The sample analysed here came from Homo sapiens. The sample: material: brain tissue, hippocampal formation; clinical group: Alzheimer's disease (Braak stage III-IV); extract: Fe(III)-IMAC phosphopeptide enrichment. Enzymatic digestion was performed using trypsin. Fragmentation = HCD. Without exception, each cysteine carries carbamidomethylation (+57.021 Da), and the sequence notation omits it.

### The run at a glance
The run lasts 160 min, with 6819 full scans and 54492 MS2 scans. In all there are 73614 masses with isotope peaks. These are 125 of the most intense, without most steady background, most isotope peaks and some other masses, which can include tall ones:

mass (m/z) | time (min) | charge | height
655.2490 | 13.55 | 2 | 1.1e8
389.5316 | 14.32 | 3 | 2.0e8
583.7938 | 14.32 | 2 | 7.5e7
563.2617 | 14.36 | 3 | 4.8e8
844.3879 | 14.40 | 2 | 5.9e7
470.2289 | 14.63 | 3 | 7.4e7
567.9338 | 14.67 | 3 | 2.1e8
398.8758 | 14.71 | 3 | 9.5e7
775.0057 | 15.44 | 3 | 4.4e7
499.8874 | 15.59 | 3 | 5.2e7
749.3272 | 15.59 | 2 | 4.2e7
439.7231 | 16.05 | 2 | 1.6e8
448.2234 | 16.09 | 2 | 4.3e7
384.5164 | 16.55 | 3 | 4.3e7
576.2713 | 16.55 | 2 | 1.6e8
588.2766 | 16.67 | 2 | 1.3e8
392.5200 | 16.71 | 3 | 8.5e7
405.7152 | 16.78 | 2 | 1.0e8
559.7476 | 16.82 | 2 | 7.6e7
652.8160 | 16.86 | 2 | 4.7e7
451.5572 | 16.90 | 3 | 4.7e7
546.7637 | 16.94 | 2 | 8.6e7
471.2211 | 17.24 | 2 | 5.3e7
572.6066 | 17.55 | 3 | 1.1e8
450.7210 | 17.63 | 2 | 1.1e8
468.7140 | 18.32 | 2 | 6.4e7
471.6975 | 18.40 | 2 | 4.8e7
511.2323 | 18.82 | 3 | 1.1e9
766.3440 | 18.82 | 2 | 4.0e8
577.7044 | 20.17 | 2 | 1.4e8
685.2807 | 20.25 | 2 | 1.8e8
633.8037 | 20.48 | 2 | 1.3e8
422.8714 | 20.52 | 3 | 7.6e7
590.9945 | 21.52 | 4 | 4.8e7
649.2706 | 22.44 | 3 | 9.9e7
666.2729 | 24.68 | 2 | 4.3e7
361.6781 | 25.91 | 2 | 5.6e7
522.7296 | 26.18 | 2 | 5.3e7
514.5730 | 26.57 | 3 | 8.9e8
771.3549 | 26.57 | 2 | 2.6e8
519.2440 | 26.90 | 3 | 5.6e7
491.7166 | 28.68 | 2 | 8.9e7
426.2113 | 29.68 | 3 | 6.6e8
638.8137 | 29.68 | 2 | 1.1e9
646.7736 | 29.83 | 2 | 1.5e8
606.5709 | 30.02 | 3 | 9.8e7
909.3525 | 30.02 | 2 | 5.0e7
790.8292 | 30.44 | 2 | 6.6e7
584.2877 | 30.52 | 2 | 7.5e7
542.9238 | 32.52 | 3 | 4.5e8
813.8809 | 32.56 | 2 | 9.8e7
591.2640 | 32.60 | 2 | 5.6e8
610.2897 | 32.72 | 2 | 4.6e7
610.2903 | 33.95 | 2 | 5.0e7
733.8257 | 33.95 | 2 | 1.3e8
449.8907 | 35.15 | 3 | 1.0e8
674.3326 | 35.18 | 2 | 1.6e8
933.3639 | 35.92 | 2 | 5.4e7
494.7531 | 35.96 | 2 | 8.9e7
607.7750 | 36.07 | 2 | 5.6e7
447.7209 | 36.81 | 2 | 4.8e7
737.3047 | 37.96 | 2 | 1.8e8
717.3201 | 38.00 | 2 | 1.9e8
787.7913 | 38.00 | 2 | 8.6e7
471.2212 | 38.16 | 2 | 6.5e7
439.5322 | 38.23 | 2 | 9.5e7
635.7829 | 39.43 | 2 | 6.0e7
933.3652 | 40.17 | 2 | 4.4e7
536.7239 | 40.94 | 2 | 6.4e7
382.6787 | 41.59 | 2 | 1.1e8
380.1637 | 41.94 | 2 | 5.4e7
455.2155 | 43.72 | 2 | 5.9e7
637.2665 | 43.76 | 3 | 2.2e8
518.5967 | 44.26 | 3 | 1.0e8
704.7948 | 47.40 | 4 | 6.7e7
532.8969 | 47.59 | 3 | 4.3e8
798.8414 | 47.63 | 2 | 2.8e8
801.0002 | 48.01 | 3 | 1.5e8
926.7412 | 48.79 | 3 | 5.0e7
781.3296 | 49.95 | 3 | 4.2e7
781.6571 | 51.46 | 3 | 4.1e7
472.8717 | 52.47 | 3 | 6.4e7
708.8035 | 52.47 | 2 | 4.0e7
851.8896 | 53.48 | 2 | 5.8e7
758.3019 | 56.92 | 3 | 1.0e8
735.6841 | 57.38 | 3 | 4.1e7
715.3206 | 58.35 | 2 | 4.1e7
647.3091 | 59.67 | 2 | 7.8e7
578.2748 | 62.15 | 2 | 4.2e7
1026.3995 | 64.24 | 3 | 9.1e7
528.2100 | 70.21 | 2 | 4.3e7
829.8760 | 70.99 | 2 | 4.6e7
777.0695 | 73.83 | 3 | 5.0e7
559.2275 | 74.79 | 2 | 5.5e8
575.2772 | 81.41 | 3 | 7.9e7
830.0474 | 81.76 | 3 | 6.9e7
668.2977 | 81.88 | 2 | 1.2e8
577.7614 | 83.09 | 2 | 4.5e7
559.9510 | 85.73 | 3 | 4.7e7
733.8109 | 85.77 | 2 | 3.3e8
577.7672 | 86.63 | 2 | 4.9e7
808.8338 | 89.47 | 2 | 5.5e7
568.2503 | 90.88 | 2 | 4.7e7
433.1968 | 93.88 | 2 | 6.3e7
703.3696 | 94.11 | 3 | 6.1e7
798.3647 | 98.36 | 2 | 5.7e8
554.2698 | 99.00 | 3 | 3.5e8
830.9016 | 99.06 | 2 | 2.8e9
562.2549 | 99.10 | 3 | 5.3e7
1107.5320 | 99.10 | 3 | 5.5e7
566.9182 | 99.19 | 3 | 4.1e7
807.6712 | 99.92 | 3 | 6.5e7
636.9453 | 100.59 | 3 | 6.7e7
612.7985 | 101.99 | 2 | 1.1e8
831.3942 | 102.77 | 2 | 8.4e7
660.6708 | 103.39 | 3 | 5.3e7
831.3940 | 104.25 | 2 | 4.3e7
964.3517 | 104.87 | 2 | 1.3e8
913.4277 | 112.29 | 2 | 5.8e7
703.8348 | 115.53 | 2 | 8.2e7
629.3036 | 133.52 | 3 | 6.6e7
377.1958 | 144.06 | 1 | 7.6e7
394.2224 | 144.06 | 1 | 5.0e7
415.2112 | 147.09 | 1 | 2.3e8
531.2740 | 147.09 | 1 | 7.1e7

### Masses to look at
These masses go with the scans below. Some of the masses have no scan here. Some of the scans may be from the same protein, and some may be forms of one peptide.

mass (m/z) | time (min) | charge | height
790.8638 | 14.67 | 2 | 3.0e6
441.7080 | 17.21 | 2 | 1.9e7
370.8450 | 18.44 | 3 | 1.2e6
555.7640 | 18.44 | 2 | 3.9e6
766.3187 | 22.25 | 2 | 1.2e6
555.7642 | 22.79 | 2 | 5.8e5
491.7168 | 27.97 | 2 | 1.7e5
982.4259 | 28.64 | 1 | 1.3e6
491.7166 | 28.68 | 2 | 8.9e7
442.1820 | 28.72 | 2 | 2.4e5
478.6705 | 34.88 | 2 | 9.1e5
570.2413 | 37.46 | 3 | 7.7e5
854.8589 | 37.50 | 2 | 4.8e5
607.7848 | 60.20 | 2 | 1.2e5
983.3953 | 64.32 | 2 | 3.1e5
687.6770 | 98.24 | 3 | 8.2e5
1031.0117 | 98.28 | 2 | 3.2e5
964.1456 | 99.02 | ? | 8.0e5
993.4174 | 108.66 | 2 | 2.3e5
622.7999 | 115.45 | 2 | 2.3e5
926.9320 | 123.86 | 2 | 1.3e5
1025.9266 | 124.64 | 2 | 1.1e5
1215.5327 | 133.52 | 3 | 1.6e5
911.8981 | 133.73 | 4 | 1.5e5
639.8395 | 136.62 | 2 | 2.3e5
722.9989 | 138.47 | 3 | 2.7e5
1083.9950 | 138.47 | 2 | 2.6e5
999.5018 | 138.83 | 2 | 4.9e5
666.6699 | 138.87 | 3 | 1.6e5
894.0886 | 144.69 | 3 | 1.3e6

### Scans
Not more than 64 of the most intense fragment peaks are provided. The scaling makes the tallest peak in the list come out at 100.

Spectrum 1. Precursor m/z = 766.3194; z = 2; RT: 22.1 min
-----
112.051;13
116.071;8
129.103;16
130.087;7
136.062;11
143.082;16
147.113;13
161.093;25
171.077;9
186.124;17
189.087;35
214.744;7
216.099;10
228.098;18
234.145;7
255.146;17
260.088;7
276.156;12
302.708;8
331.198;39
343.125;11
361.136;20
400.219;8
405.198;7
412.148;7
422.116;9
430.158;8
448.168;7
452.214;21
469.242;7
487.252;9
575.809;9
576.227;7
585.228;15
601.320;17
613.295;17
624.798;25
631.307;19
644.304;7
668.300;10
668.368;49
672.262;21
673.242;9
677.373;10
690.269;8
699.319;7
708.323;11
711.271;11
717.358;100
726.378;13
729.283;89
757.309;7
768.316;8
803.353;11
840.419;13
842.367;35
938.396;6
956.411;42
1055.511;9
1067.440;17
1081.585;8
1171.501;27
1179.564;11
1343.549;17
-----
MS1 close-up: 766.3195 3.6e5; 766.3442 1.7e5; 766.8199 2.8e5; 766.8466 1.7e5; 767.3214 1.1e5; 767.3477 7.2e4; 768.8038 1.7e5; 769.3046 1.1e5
Ranked matches:
- STGDSQNLGSSS(ph)PSK	0.95
- STGDSQNLGSS(ph)SPSK	0.05
The doubt is over which residue is modified.
Interpreted peaks for the leading candidate:
129.103	y1-H2O
130.087	y1-NH3
147.113	y1
161.093	a2
171.077	b2-H2O
189.087	b2
216.099	int(SQ)
228.098	b3-H2O
234.145	y2
260.088	int(GDS)
331.198	y3
343.125	b4-H2O
361.136	b4
400.219	y4-H3PO4
430.158	b5-H2O
448.168	b5
487.252	y5-H3PO4
576.227	b6
585.228	y5
631.307	y7-H3PO4
672.262	y6
673.242	b7-NH3
690.269	b7
711.271	y7-H2O
729.283	y7
757.309	p-H2O(2+)
803.353	b8
842.367	y8
938.396	y9-H2O
956.411	y9
1067.440	y10-NH3
1171.501	y11
1343.549	y13

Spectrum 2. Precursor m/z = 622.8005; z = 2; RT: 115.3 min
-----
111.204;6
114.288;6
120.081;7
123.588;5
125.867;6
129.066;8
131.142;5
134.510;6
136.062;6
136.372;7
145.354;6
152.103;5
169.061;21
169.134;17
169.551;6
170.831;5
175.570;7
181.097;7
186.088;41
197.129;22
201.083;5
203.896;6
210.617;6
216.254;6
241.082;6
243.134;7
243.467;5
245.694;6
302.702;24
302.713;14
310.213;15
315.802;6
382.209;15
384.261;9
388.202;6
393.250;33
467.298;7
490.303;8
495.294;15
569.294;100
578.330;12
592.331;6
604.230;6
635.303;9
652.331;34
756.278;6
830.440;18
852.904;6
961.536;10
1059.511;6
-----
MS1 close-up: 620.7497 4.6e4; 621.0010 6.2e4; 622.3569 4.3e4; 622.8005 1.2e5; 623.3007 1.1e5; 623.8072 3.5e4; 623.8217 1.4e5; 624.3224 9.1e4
Ranked matches:
- GQPVLT(ph)PPDQL	0.75
- something unlisted	0.25
Interpreted peaks:
169.061	b2-NH3
169.134	int(PV-CO)
186.088	b2
197.129	int(PV)
243.134	y2-NH3
310.213	int(PVL)
382.209	b4
467.298	a5
495.294	b5
569.294	y5
578.330	b6-H3PO4
652.331	y6-H3PO4
961.536	y9-H3PO4
1059.511	y9

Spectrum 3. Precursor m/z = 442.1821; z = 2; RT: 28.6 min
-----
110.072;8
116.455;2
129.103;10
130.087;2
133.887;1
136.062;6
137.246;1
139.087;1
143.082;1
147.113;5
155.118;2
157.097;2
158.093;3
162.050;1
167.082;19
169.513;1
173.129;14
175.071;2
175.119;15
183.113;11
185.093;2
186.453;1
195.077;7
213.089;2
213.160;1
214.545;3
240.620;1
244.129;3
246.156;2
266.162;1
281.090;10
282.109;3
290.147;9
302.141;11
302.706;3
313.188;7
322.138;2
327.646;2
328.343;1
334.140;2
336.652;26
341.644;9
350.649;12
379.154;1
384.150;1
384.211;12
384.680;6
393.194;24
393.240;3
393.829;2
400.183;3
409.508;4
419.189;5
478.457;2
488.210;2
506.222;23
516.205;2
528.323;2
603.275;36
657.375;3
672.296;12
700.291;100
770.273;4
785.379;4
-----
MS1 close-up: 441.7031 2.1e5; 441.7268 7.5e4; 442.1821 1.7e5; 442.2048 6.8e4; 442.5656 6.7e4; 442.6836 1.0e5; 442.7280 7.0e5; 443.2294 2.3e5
Ranked matches:
- IS(ph)PSEDR	0.99
Interpreted peaks:
158.093	y1-NH3
175.119	y1
183.113	b2-H3PO4
281.090	b2
290.147	y2
302.141	y5(2+)
336.652	y6-H3PO4(2+)
393.194	p-H3PO4(2+)
419.189	y3
488.210	y4-H2O
506.222	y4
603.275	y5
672.296	y6-H3PO4
770.273	y6

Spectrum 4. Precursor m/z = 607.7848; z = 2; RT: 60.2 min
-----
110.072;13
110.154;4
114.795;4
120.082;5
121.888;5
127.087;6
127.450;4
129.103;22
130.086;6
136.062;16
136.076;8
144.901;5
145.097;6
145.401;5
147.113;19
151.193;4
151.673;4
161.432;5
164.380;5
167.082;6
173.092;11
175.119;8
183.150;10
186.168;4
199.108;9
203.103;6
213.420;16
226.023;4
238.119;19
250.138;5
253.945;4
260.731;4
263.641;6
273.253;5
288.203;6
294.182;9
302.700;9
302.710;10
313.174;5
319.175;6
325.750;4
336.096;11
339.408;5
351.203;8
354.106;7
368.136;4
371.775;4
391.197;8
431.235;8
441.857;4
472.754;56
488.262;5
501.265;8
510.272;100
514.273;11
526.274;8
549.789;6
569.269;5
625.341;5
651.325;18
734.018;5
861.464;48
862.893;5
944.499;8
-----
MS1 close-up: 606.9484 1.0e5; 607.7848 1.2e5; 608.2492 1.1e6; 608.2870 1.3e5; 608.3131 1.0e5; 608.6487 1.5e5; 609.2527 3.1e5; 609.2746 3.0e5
Ranked matches:
- ATT(ph)PLYHGFK	0.99
Interpreted peaks:
110.072	imm H
120.082	imm F
129.103	y1-H2O
130.086	y1-NH3
136.076	imm Y
145.097	a2
147.113	y1
173.092	b2
294.182	y2
336.096	b3-H2O
351.203	y3
354.106	b3
431.235	y7(2+)
472.754	y8-H3PO4(2+)
488.262	y4
651.325	y5
861.464	y7
944.499	y8-H3PO4

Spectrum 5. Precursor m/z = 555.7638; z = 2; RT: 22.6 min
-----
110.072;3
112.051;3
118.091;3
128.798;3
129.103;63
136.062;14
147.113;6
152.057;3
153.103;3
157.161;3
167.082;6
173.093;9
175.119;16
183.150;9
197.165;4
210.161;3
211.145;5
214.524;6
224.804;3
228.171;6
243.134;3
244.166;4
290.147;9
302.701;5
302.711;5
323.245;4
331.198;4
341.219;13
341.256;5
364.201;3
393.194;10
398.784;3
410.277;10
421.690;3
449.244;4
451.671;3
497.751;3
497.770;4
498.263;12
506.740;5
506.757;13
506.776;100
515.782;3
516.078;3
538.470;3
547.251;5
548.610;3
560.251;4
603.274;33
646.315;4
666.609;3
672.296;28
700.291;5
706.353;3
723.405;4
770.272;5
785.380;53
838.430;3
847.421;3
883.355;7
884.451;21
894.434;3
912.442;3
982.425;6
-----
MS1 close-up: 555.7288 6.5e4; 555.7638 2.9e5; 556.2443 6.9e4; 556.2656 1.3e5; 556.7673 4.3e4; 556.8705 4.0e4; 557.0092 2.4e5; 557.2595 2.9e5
Against scan 3, the neutral mass is about 227.16 Da heavier. The peaks in common include scan 3's y1, y2, y5 and y6.
Ranked matches:
- KVIS(ph)PSEDR	0.99
Interpreted peaks:
175.119	y1
210.161	b2-H2O
211.145	b2-NH3
228.171	b2
290.147	y2
323.245	b3-H2O
341.256	b3
393.194	y7-H3PO4(2+)
410.277	b4-H3PO4
506.776	p-H3PO4(2+)
547.251	p-NH3(2+)
603.274	y5
672.296	y6-H3PO4
723.405	b7-H3PO4
770.272	y6
785.380	y7-H3PO4
838.430	b8-H3PO4
883.355	y7
884.451	y8-H3PO4
982.425	y8

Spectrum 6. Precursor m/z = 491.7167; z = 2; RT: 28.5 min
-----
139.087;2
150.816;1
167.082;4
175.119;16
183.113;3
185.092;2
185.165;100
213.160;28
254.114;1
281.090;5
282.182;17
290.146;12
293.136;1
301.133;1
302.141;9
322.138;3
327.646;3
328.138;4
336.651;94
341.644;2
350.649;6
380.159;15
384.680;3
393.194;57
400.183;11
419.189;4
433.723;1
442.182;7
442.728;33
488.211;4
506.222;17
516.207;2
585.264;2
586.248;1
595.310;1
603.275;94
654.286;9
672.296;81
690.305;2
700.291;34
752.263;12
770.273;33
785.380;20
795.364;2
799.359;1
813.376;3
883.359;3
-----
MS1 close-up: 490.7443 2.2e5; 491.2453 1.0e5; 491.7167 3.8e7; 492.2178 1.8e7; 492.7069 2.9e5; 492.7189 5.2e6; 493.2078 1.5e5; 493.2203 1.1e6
Compared with scan 3, the neutral mass is about 99.07 Da heavier. Recurring here: that scan's y1, y2, y3, y4, y5, y5(2+) and y6. Shifted by that mass: scan 3's b2 to 380.159 (b3 here).
Ranked matches:
- VIS(ph)PSEDR	0.99
Interpreted peaks:
167.082	int(PS-H2O)
175.119	y1
185.092	int(PS)
185.165	a2
213.160	b2
281.090	int(IS(ph))
282.182	b3-H3PO4
290.146	y2
293.136	y5-H2O(2+)
302.141	y5(2+)
336.651	y6-H3PO4(2+)
380.159	b3
393.194	y7-H3PO4(2+)
419.189	y3
442.182	y7(2+)
442.728	p-H3PO4(2+)
488.211	y4-H2O
506.222	y4
585.264	y5-H2O
586.248	y5-NH3
595.310	b6-H3PO4
603.275	y5
672.296	y6-H3PO4
752.263	y6-H2O
770.273	y6
785.380	y7-H3PO4
883.359	y7

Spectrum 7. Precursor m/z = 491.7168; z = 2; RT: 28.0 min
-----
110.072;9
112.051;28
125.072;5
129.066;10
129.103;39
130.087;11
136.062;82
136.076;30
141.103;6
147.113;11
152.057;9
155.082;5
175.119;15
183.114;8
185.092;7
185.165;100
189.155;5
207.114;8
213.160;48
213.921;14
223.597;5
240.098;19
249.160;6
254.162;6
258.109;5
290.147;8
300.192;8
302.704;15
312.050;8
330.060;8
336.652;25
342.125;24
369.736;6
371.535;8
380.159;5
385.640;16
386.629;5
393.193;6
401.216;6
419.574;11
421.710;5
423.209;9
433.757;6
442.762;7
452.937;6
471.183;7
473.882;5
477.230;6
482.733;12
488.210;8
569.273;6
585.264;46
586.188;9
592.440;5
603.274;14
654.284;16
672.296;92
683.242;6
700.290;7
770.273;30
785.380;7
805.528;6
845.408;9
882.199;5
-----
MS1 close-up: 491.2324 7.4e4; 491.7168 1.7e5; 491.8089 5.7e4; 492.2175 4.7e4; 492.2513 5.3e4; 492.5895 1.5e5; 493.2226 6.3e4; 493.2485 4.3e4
Same precursor as scan 6. A modification may sit on another residue here, which would move the fragments between the two sites. Shared peaks include scan 6's b2, y1, y2 and y6.
Ranked matches:
- VISPS(ph)EDR	0.99
Interpreted peaks:
175.119	y1
185.092	int(SP)
185.165	a2
213.160	b2
290.147	y2
300.192	b3
336.652	y6-H3PO4(2+)
342.125	y5(2+)
385.640	y6(2+)
393.193	y7-H3PO4(2+)
488.210	y4-H3PO4
585.264	y5-H3PO4
586.188	y4
672.296	y6-H3PO4
683.242	y5
770.273	y6
785.380	y7-H3PO4

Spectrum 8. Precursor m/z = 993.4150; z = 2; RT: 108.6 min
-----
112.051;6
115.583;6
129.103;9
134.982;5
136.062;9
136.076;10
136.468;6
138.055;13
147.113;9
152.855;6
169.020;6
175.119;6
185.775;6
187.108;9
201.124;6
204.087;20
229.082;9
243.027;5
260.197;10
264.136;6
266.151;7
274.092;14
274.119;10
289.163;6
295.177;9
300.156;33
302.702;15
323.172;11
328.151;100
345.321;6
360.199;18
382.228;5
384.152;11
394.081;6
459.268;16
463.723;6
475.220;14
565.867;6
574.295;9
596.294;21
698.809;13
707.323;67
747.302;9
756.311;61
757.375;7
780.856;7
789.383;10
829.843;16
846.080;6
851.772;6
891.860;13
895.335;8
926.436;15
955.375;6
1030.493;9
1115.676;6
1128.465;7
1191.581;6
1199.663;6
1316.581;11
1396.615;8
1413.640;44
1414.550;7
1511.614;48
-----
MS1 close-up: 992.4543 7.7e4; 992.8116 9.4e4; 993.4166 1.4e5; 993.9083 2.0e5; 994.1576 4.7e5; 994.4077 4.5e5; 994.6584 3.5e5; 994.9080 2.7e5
Ranked matches:
- (ac)-ADVFPGNDS(ph)TASQDVANR	0.60
- (ac)-ADVFPGNDST(ph)ASQDVANR	0.30
The doubt is over which residue is modified.
Interpreted peaks for the leading candidate:
175.119	y1
229.082	b2
289.163	y2
300.156	a3
328.151	b3
360.199	y3
384.152	int(PGND)
459.268	y4
475.220	b4
574.295	y5
707.323	y14-H3PO4(2+)
747.302	y14-H2O(2+)
756.311	y14(2+)
780.856	y15-H3PO4(2+)
789.383	y7
829.843	y15(2+)
1030.493	y10-H3PO4
1128.465	y10
1316.581	y13-H3PO4
1413.640	y14-H3PO4
1414.550	y13
1511.614	y14

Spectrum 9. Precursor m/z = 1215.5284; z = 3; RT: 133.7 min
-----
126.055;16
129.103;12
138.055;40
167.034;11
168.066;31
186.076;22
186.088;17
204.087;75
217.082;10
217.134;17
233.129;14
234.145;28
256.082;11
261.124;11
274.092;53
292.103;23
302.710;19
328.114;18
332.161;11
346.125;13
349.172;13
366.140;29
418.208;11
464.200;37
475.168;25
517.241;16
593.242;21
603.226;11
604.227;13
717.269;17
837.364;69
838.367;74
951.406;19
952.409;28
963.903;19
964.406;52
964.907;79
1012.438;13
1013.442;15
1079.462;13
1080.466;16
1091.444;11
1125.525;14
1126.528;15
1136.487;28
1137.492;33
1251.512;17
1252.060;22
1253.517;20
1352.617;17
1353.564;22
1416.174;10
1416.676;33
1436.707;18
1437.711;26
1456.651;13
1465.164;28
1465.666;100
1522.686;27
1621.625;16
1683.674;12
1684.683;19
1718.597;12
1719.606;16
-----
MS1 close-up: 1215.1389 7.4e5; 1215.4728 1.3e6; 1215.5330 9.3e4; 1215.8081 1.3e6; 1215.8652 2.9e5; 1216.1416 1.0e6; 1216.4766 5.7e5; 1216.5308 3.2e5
Ranked matches:
- DTEEQNPETVNWEDRPST(ph)PTILGYEVMEER	0.55
- DTEEQNPETVNWEDRPS(ph)TPTILGYEVMEER	0.25
- DTEEQNPET(ph)VNWEDRPSTPTILGYEVMEER	0.10
The doubt is over which residue is modified.
Interpreted peaks for the leading candidate:
217.082	b2
328.114	b3-H2O
332.161	y5(2+)
346.125	b3
475.168	b4
603.226	b5
717.269	b6
1012.438	y8
1013.442	y8 isotope
1125.525	y9
1126.528	y9 isotope
1436.707	y12
1437.711	y12 isotope

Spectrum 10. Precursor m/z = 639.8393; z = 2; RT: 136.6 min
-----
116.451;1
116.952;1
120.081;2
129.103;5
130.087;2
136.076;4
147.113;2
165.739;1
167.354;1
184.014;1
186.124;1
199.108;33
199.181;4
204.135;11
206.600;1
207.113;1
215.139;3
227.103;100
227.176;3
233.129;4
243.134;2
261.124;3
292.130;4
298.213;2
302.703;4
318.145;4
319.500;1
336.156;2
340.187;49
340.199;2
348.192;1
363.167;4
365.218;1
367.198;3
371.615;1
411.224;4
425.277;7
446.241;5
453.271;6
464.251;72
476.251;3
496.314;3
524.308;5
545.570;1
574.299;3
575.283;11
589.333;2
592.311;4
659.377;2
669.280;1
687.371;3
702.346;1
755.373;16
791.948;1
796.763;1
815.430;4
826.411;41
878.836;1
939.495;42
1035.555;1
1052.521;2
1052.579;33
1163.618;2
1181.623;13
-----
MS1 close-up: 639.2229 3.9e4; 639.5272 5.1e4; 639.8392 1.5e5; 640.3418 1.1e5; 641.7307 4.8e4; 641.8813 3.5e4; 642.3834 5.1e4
Ranked matches:
- PEIIAYQPYGK	0.99
Interpreted peaks:
129.103	y1-H2O
130.087	y1-NH3
136.076	imm Y
147.113	y1
186.124	y2-H2O
199.108	a2
199.181	int(II-CO)
204.135	y2
215.139	int(EI-CO)
227.103	b2
227.176	int(II)
233.129	int(PY-CO)
243.134	int(EI)
261.124	int(PY)
292.130	int(YQ)
298.213	int(IIA)
318.145	int(PYG)
340.187	b3
348.192	int(IAY)
363.167	int(AYQ)
367.198	y3
425.277	a4
446.241	y4-H2O
453.271	b4
464.251	y4
476.251	int(IAYQ)
496.314	a5
524.308	b5
575.283	y5-NH3
592.311	y5
659.377	a6
687.371	b6
755.373	y6
815.430	b7
826.411	y7
939.495	y8
1035.555	y9-NH3
1052.579	y9
1163.618	y10-H2O
1181.623	y10

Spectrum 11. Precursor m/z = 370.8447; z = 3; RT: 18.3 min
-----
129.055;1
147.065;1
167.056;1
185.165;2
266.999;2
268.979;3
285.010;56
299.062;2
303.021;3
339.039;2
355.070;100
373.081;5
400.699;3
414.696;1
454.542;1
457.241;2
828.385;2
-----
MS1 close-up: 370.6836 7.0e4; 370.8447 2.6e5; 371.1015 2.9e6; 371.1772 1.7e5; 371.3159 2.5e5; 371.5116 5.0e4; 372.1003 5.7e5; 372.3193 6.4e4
Ranked matches:
- VIS(ph)PSEDRK	0.85
- something unlisted	0.15
Interpreted peaks:
185.165	a2
400.699	y7-H3PO4(2+)
457.241	y8-H3PO4(2+)

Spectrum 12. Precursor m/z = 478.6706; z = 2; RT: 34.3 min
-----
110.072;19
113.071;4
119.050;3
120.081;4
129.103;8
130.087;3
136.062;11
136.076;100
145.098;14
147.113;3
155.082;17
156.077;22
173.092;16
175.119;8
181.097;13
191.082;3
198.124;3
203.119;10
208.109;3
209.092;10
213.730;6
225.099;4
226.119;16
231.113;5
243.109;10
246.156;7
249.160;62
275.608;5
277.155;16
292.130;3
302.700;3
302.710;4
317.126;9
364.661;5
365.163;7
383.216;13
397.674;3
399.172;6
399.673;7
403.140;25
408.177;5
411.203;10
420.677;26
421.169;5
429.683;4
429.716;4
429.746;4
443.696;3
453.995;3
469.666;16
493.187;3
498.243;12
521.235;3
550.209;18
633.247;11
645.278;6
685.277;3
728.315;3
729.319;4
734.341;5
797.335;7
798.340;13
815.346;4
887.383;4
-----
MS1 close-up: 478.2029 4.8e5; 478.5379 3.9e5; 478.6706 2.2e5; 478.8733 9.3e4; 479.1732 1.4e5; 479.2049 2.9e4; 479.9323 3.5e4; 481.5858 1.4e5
Ranked matches:
- QPT(ph)FCSH	0.99
Interpreted peaks:
110.072	imm H
120.081	imm F
156.077	y1
198.124	a2
208.109	b2-H2O
209.092	b2-NH3
225.099	y2-H2O
226.119	b2
243.109	y2
275.608	y4(2+)
317.126	y5-H3PO4(2+)
403.140	y3
429.683	p-H3PO4(2+)
469.666	p-H2O(2+)
550.209	y4
633.247	y5-H3PO4

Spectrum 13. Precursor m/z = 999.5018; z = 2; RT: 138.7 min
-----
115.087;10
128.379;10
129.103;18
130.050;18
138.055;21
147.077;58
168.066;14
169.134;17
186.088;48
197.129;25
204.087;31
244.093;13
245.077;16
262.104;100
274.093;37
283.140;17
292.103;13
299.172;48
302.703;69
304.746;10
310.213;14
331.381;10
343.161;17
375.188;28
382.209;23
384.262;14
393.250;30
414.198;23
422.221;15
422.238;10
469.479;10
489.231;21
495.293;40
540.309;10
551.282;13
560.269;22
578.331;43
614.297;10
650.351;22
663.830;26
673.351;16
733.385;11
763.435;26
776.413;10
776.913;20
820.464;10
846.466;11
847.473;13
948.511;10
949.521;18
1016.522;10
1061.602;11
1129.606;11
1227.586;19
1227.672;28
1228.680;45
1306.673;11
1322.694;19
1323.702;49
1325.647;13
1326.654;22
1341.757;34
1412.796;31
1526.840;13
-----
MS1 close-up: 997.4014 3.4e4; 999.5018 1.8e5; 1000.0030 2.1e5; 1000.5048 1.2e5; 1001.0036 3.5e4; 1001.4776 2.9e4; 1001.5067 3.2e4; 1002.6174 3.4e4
Ranked matches:
- GQPVLT(ph)PPDQLVIANIDQ	0.99
Interpreted peaks:
130.050	y1-NH3
147.077	y1
186.088	b2
244.093	y2-H2O
245.077	y2-NH3
262.104	y2
283.140	b3
299.172	int(IAN)
310.213	int(PVL)
343.161	int(NID)
375.188	y3
382.209	b4
414.198	int(ANID)
489.231	y4
495.293	b5
551.282	int(PPDQL)
560.269	y5
578.331	b6-H3PO4
650.351	int(PPDQLV)
673.351	y6
1227.672	b12-H3PO4
1322.694	y12
1325.647	b12

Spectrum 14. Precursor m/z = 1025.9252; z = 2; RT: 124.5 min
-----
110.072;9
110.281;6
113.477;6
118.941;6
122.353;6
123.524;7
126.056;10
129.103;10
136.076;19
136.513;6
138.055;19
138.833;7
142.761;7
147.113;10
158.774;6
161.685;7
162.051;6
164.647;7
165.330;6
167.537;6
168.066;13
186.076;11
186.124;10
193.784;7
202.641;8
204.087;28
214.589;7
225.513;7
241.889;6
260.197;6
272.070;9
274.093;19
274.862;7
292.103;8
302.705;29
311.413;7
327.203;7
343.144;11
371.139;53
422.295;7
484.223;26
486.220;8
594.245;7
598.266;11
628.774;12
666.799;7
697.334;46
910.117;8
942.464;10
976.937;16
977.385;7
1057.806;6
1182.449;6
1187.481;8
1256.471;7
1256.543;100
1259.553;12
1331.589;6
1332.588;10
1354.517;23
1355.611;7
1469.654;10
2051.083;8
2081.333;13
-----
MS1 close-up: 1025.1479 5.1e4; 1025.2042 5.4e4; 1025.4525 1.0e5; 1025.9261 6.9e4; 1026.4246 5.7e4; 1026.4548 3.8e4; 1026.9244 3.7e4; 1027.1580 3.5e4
Ranked matches:
- (pyro)-QCVINVPS(ph)LCGMDHTEK	0.85
- something unlisted	0.15
Interpreted peaks:
110.072	imm H
129.103	y1-H2O
147.113	y1
272.070	b2
327.203	int(VIN)
343.144	a3
371.139	b3
484.223	b4
598.266	b5
628.774	y11-H3PO4(2+)
697.334	b6
976.937	p-H3PO4(2+)
977.385	y8
1256.543	y11-H3PO4
1354.517	y11
1355.611	y12-H3PO4
1469.654	y13-H3PO4

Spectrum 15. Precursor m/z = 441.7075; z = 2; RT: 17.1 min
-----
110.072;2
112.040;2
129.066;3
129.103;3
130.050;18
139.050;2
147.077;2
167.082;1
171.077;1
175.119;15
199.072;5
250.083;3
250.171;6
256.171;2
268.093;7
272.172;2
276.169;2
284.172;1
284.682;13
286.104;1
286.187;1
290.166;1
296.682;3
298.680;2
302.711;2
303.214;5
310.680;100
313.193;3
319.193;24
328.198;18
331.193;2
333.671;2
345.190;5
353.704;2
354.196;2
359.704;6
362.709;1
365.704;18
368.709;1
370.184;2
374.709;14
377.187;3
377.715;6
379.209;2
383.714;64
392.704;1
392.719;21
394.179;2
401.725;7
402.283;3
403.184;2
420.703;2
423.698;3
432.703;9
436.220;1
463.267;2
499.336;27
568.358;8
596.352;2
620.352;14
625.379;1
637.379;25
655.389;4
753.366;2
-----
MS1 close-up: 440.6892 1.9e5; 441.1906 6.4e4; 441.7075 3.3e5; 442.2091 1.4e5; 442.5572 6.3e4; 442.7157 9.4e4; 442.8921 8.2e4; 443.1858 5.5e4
Ranked matches:
- ESS(ph)PRVK	0.75
- ESS(ph)PVRK	0.15
- ES(ph)SKVPR	0.05
Interpreted peaks for the leading candidate:
129.103	y1-H2O
199.072	b2-H2O
250.171	y4(2+)
284.682	y5-H3PO4(2+)
286.104	b3-H3PO4
328.198	y6-H3PO4(2+)
333.671	y5(2+)
377.187	y6(2+)
392.719	p-H3PO4(2+)
402.283	y3
432.703	p-H2O(2+)
499.336	y4
568.358	y5-H3PO4
655.389	y6-H3PO4
753.366	y6

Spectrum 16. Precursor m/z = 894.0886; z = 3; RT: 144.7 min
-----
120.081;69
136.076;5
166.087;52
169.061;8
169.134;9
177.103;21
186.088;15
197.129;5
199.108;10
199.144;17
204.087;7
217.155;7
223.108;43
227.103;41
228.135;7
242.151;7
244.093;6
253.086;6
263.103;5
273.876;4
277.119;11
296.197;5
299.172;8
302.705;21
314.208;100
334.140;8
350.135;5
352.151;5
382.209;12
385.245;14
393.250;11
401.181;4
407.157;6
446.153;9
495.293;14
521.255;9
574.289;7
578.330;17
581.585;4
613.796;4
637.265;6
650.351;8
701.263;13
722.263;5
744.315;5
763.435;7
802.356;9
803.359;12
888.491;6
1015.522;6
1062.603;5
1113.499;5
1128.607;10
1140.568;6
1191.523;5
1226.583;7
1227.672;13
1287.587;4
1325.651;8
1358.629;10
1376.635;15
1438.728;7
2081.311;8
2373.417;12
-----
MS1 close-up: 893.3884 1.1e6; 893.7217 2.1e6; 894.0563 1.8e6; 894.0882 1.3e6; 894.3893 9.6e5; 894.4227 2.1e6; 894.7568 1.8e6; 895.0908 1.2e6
Compared with scan 13, the neutral mass is about 682.25 Da heavier. Recurring here: scan 13's b2, b4, b5 and b12.
Ranked matches:
- GQPVLT(ph)PPDQLVIANIDQSDFEGF	0.90
Interpreted peaks:
120.081	imm F
166.087	y1
169.061	b2-NH3
186.088	b2
223.108	y2
299.172	int(IAN)
334.140	y3-H2O
350.135	int(SDF)
352.151	y3
382.209	b4
446.153	int(DQSD)
495.293	b5
578.330	b6-H3PO4
650.351	int(PPDQLV)
1015.522	b10-H3PO4
1113.499	b10
1128.607	b11-H3PO4
1226.583	b11
1227.672	b12-H3PO4
1325.651	b12
1438.728	b13

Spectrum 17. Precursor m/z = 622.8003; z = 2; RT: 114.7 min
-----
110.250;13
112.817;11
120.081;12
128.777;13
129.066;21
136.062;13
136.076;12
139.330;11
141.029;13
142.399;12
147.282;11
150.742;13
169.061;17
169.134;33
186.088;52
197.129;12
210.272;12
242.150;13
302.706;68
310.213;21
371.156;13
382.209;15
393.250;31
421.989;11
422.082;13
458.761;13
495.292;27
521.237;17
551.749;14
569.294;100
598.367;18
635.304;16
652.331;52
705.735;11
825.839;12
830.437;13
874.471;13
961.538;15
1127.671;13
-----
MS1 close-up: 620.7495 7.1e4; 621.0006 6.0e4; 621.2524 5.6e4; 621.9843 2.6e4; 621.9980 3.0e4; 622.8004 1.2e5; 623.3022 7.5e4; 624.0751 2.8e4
Against scan 13, this peptide measures about 753.40 Da lighter. The peaks in common include scan 13's b2, b4 and b5. Moved by the same mass: that scan's y12 to 569.294 (y5 here).
Ranked matches:
- GQPVLT(ph)PPDQL	0.85
- something unlisted	0.15
Interpreted peaks:
169.061	b2-NH3
186.088	b2
242.150	y2-H2O
310.213	int(PVL)
382.209	b4
495.292	b5
569.294	y5
652.331	y6-H3PO4
961.538	y9-H3PO4

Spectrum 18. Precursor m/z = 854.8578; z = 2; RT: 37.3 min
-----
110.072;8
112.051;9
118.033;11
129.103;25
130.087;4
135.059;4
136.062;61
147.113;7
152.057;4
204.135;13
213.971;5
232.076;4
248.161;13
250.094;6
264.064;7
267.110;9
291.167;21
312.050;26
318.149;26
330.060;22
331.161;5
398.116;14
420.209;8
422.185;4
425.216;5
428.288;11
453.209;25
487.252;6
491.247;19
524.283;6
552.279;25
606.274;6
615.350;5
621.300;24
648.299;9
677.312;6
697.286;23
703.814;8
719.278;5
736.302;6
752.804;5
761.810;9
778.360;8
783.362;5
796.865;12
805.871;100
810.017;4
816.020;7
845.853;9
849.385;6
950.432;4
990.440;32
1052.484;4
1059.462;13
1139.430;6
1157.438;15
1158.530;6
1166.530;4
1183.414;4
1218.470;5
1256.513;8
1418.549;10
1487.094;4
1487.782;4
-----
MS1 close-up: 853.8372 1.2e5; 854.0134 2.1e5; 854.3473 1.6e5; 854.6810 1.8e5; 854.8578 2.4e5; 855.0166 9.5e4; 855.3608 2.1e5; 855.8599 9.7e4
Ranked matches:
- SVEHVS(ph)PDTADAESGK	0.99
Interpreted peaks:
110.072	imm H
129.103	y1-H2O
130.087	y1-NH3
147.113	y1
204.135	y2
267.110	int(EH)
291.167	y3
420.209	y4
425.216	a4
453.209	b4
491.247	y5
524.283	a5
552.279	b5
606.274	y6
621.300	b6-H3PO4
648.299	y13-H3PO4(2+)
677.312	y7
697.286	y13(2+)
719.278	b6
752.804	y14-H2O(2+)
761.810	y14(2+)
778.360	y8
805.871	p-H3PO4(2+)
845.853	p-H2O(2+)
990.440	y10
1059.462	y11-H3PO4
1139.430	y11-H2O
1157.438	y11
1158.530	y12-H3PO4
1218.470	b11
1256.513	y12
1418.549	b13

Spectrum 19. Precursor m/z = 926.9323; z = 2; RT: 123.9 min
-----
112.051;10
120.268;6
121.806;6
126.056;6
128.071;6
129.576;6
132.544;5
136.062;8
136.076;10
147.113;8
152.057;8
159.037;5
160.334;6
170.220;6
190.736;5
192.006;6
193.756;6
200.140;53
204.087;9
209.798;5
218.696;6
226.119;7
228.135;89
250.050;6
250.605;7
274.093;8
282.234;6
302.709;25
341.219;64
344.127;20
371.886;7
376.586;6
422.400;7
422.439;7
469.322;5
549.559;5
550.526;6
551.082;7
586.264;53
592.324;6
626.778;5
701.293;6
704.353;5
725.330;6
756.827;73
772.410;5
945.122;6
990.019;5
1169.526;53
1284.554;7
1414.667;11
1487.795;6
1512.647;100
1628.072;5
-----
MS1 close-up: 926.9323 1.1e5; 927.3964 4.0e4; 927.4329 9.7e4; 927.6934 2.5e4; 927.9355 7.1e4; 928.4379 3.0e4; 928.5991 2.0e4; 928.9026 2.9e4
Ranked matches:
- NLIPMDPNGLSDPY(ph)VK	0.90
Interpreted peaks:
136.076	imm Y
147.113	y1
200.140	a2
228.135	b2
341.219	b3
344.127	int(PMD)
586.264	y4
701.293	y5
756.827	y13(2+)
1169.526	y10
1284.554	y11
1512.647	y13

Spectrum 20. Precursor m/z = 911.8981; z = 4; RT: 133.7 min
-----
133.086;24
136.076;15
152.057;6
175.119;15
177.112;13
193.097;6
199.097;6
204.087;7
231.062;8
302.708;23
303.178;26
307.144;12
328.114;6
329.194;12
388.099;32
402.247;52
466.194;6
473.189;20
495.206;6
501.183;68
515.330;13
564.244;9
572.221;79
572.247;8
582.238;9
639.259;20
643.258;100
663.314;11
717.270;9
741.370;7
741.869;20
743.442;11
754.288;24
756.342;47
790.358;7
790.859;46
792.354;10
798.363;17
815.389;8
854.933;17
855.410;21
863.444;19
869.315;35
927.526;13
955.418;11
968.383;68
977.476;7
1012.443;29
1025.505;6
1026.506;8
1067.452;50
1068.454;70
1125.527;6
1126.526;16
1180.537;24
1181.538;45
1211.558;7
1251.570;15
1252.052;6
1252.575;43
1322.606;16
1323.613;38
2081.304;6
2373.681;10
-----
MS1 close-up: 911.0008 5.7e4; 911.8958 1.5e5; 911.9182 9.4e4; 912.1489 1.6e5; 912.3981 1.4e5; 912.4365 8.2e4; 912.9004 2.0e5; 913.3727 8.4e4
Ranked matches:
- DTEEQNPETVNWEDRPST(ph)PTILGYEVMEER	0.45
- DTEEQNPETVNWEDRPS(ph)TPTILGYEVMEER	0.25
- DTEEQNPETVNWEDRPSTPT(ph)ILGYEVMEER	0.10
- something unlisted	0.20
The doubt is over which residue is modified.
Interpreted peaks for the leading candidate:
136.076	imm Y
175.119	y1
328.114	b3-H2O
564.244	y4
663.314	y5
717.270	b6
792.354	y6
955.418	y7
1012.443	y8
1125.527	y9

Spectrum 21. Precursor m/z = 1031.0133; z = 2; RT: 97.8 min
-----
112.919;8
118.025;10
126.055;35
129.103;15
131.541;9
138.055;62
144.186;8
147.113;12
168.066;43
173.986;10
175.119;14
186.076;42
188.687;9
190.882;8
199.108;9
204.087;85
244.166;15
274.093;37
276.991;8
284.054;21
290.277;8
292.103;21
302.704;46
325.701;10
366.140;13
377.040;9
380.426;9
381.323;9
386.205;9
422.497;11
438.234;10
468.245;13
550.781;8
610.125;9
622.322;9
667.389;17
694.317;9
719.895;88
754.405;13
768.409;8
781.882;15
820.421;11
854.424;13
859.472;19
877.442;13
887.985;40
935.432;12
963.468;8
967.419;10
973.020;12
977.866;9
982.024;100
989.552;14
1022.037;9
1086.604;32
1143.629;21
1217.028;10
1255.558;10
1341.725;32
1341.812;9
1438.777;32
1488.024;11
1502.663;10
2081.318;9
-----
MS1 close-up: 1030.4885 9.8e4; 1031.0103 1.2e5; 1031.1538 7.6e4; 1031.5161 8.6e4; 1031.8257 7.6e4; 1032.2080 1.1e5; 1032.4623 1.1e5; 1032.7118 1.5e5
Ranked matches:
- TSGPLS(ph)PPTGPPGPAPAGPAVR	0.90
Interpreted peaks:
175.119	y1
438.234	b5-H2O
622.322	b7-H3PO4
667.389	y7
719.895	y16(2+)
754.405	y17-H3PO4(2+)
820.421	b9-H3PO4
859.472	y19-H3PO4(2+)
877.442	b10-H3PO4
887.985	y20-H3PO4(2+)
982.024	p-H3PO4(2+)
989.552	y11
1086.604	y12
1143.629	y13
1341.725	y15
1438.777	y16

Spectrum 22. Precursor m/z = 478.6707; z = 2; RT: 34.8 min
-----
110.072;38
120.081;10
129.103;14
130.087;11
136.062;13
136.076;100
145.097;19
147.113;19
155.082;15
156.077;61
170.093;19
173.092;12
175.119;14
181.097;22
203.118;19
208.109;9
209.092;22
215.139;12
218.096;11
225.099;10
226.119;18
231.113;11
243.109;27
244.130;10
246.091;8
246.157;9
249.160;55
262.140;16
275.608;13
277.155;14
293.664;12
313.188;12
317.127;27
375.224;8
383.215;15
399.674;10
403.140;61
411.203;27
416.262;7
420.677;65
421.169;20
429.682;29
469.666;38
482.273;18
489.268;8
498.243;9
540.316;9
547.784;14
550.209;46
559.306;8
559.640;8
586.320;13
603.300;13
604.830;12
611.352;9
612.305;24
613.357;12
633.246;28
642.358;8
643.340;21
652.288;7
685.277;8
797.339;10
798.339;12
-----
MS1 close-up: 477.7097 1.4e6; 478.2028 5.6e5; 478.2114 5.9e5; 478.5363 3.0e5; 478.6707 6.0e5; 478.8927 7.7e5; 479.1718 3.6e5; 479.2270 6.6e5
The same precursor as scan 12. Shared peaks include scan 12's b2, y1, y2, y3, y4 and y4(2+).
Ranked matches:
- QPT(ph)FCSH	0.99
Interpreted peaks:
110.072	imm H
120.081	imm F
156.077	y1
208.109	b2-H2O
209.092	b2-NH3
225.099	y2-H2O
226.119	b2
243.109	y2
275.608	y4(2+)
317.127	y5-H3PO4(2+)
403.140	y3
429.682	p-H3PO4(2+)
469.666	p-H2O(2+)
550.209	y4
633.246	y5-H3PO4

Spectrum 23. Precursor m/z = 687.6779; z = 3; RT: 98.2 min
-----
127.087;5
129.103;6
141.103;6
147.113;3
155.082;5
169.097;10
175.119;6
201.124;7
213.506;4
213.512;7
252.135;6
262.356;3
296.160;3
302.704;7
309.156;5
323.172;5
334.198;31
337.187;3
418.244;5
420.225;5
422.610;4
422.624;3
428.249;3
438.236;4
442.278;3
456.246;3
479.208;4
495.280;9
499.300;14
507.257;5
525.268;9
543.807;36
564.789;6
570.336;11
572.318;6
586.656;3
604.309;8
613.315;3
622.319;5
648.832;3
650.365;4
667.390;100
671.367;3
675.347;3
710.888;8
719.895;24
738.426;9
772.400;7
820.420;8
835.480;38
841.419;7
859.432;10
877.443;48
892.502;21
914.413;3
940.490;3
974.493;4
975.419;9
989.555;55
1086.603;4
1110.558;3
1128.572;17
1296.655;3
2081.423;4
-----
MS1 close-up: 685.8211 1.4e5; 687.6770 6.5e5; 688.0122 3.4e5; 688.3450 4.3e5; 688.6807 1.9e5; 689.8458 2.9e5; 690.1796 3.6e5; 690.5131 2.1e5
Same neutral mass as scan 21, in a different charge state and at about the same time. Recurring here: scan 21's y1, y7, y11, y12 and y16(2+).
Ranked matches:
- TSGPLS(ph)PPTGPPGPAPAGPAVR	0.90
Interpreted peaks:
127.087	int(GP-CO)
141.103	int(PA-CO)
155.082	int(GP)
169.097	int(PA)
175.119	y1
252.135	int(GPP)
296.160	int(PPT)
309.156	int(GPPG)
323.172	int(PGPA)
334.198	y7(2+)
337.187	int(PAPA)
418.244	y9(2+)
420.225	int(PPGPA)
428.249	a5
438.236	b5-H2O
442.278	y4
456.246	b5
495.280	y11(2+)
499.300	y5
507.257	int(PTGPPG)
525.268	b6-H3PO4
543.807	y12(2+)
570.336	y6
572.318	y13(2+)
622.319	b7-H3PO4
650.365	y7-NH3
667.390	y7
671.367	y15(2+)
710.888	y16-H2O(2+)
719.895	y16(2+)
738.426	y8
820.420	b9-H3PO4
835.480	y9
877.443	b10-H3PO4
892.502	y10
974.493	b11-H3PO4
975.419	b10
989.555	y11
1086.603	y12
1128.572	b13-H3PO4
1296.655	b15-H3PO4

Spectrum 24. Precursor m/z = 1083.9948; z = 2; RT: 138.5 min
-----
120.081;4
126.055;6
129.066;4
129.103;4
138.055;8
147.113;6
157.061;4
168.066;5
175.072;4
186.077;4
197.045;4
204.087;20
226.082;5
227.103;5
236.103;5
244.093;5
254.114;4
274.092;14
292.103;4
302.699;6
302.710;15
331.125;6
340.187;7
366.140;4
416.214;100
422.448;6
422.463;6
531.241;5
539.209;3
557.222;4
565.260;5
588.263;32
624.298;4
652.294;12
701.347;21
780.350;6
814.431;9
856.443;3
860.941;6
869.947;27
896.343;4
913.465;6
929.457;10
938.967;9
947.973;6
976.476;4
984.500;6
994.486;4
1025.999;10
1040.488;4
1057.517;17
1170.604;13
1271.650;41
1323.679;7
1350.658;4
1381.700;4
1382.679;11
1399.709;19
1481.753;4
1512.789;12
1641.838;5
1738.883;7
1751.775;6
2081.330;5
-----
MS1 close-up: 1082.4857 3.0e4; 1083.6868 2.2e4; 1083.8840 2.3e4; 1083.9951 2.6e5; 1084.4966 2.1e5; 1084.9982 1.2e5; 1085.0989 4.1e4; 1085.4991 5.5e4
Ranked matches:
- SSS(ph)SPELQTLQDILGDPGDK	0.60
- SSSS(ph)PELQTLQDILGDPGDK	0.20
- S(ph)SSSPELQTLQDILGDPGDK	0.15
The doubt is over which residue is modified.
Interpreted peaks for the leading candidate:
129.103	y1-H2O
147.113	y1
157.061	b2-H2O
175.072	b2
227.103	int(PE)
244.093	b3-H3PO4
331.125	b4-H3PO4
340.187	int(PEL)
416.214	y4
531.241	y5
557.222	b6-H3PO4
588.263	y6
701.347	y7
814.431	y8
860.941	y16-H2O(2+)
869.947	y16(2+)
896.343	b8
913.465	y17(2+)
929.457	y9
947.973	y18-H3PO4(2+)
1040.488	y19(2+)
1057.517	y10
1170.604	y11
1271.650	y12
1381.700	y13-H2O
1382.679	y13-NH3
1399.709	y13
1481.753	b14-H3PO4
1512.789	y14
1641.838	y15
1738.883	y16
1751.775	b16

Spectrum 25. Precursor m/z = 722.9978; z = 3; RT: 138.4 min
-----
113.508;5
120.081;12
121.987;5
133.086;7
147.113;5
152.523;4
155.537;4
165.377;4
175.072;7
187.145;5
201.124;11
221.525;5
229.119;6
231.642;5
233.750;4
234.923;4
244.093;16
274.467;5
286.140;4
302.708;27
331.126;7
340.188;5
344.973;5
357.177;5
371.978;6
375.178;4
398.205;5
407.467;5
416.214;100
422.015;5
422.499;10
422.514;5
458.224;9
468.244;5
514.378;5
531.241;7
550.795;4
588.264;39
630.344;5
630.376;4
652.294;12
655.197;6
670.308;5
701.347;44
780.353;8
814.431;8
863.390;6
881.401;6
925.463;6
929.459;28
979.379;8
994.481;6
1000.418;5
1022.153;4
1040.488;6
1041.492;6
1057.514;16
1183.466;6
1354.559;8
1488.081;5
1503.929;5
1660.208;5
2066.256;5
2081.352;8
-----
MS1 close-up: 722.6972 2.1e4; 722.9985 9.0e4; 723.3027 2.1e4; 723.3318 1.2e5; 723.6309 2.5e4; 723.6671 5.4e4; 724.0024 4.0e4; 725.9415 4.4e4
Ranked matches:
- SSSS(ph)PELQTLQDILGDPGDK	0.35
- S(ph)SSSPELQTLQDILGDPGDK	0.35
- SSS(ph)SPELQTLQDILGDPGDK	0.20
The doubt is over which residue is modified.
Interpreted peaks for the leading candidate:
147.113	y1
175.072	b2
201.124	int(DI-CO)
229.119	int(DI)
244.093	b3-H2O
286.140	int(LGD)
331.126	b4-H3PO4
340.188	int(PEL)
357.177	int(LQD)
398.205	y4-H2O
416.214	y4
458.224	int(TLQD)
468.244	int(PELQ)
531.241	y5
588.264	y6
655.197	b6
670.308	b7-H3PO4
701.347	y7
814.431	y8
929.459	y9
979.379	b9-H2O
1040.488	y19(2+)
1057.514	y10

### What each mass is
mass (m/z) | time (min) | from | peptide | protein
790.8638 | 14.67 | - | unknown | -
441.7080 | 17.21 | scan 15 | ESS(ph)PRVK (uncertain) | UBR4, if the peptide is right
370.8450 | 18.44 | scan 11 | VIS(ph)PSEDRK | PRKCA
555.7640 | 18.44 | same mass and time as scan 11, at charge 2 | VIS(ph)PSEDRK | PRKCA
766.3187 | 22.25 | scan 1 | STGDSQNLGSSS(ph)PSK (site uncertain) | GAS7
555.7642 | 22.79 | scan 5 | KVIS(ph)PSEDR | PRKCA
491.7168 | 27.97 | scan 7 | VISPS(ph)EDR | PRKCA
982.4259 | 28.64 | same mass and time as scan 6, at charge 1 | VIS(ph)PSEDR | PRKCA
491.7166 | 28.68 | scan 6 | VIS(ph)PSEDR | PRKCA
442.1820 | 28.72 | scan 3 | IS(ph)PSEDR | PRKCA (or a close relative)
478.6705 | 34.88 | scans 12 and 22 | QPT(ph)FCSH | PRKCA (or a close relative)
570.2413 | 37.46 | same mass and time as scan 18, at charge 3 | SVEHVS(ph)PDTADAESGK | RB1CC1
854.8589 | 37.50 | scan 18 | SVEHVS(ph)PDTADAESGK | RB1CC1
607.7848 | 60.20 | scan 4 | ATT(ph)PLYHGFK | UBR4
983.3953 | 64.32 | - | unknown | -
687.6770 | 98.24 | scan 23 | TSGPLS(ph)PPTGPPGPAPAGPAVR | TSC2
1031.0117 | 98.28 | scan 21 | TSGPLS(ph)PPTGPPGPAPAGPAVR | TSC2
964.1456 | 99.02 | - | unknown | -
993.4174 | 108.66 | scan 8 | (ac)-ADVFPGNDS(ph)TASQDVANR (site uncertain) | PRKCA
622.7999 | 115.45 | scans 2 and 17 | GQPVLT(ph)PPDQL | PRKCA
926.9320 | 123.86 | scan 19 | NLIPMDPNGLSDPY(ph)VK | PRKCA (or a close relative)
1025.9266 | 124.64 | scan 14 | (pyro)-QCVINVPS(ph)LCGMDHTEK | PRKCA
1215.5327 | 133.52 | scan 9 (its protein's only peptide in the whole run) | DTEEQNPETVNWEDRPST(ph)PTILGYEVMEER (site uncertain) | SNX16 (rests on one peptide)
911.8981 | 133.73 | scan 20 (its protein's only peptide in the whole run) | DTEEQNPETVNWEDRPST(ph)PTILGYEVMEER (site uncertain) | SNX16 (rests on one peptide)
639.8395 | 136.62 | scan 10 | PEIIAYQPYGK | PRKCA (or a close relative)
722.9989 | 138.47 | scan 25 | SSSS(ph)PELQTLQDILGDPGDK (site uncertain) | TSC2
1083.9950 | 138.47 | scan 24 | SSS(ph)SPELQTLQDILGDPGDK (site uncertain) | TSC2
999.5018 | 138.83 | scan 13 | GQPVLT(ph)PPDQLVIANIDQ | PRKCA
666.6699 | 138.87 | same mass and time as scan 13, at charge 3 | GQPVLT(ph)PPDQLVIANIDQ | PRKCA
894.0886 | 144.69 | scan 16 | GQPVLT(ph)PPDQLVIANIDQSDFEGF | PRKCA

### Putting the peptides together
- Scans 3, 5, 6, 7, 8, 10, 11, 12, 13, 14, 16, 17, 19 and 22: 12 peptides of Protein kinase C alpha type (PRKCA, P17252). These scans cover residues 2-19, 46-52, 142-158, 182-197, 316-325, 507-517 and 633-656 of its 672 residues. 4 of the peptides could also come from a close relative. Scan 2 may belong here too.
- Scans 21, 23, 24 and 25: 2 peptides of Tuberin (TSC2, P49815). These scans cover residues 659-680 and 1385-1404 of its 1807 residues.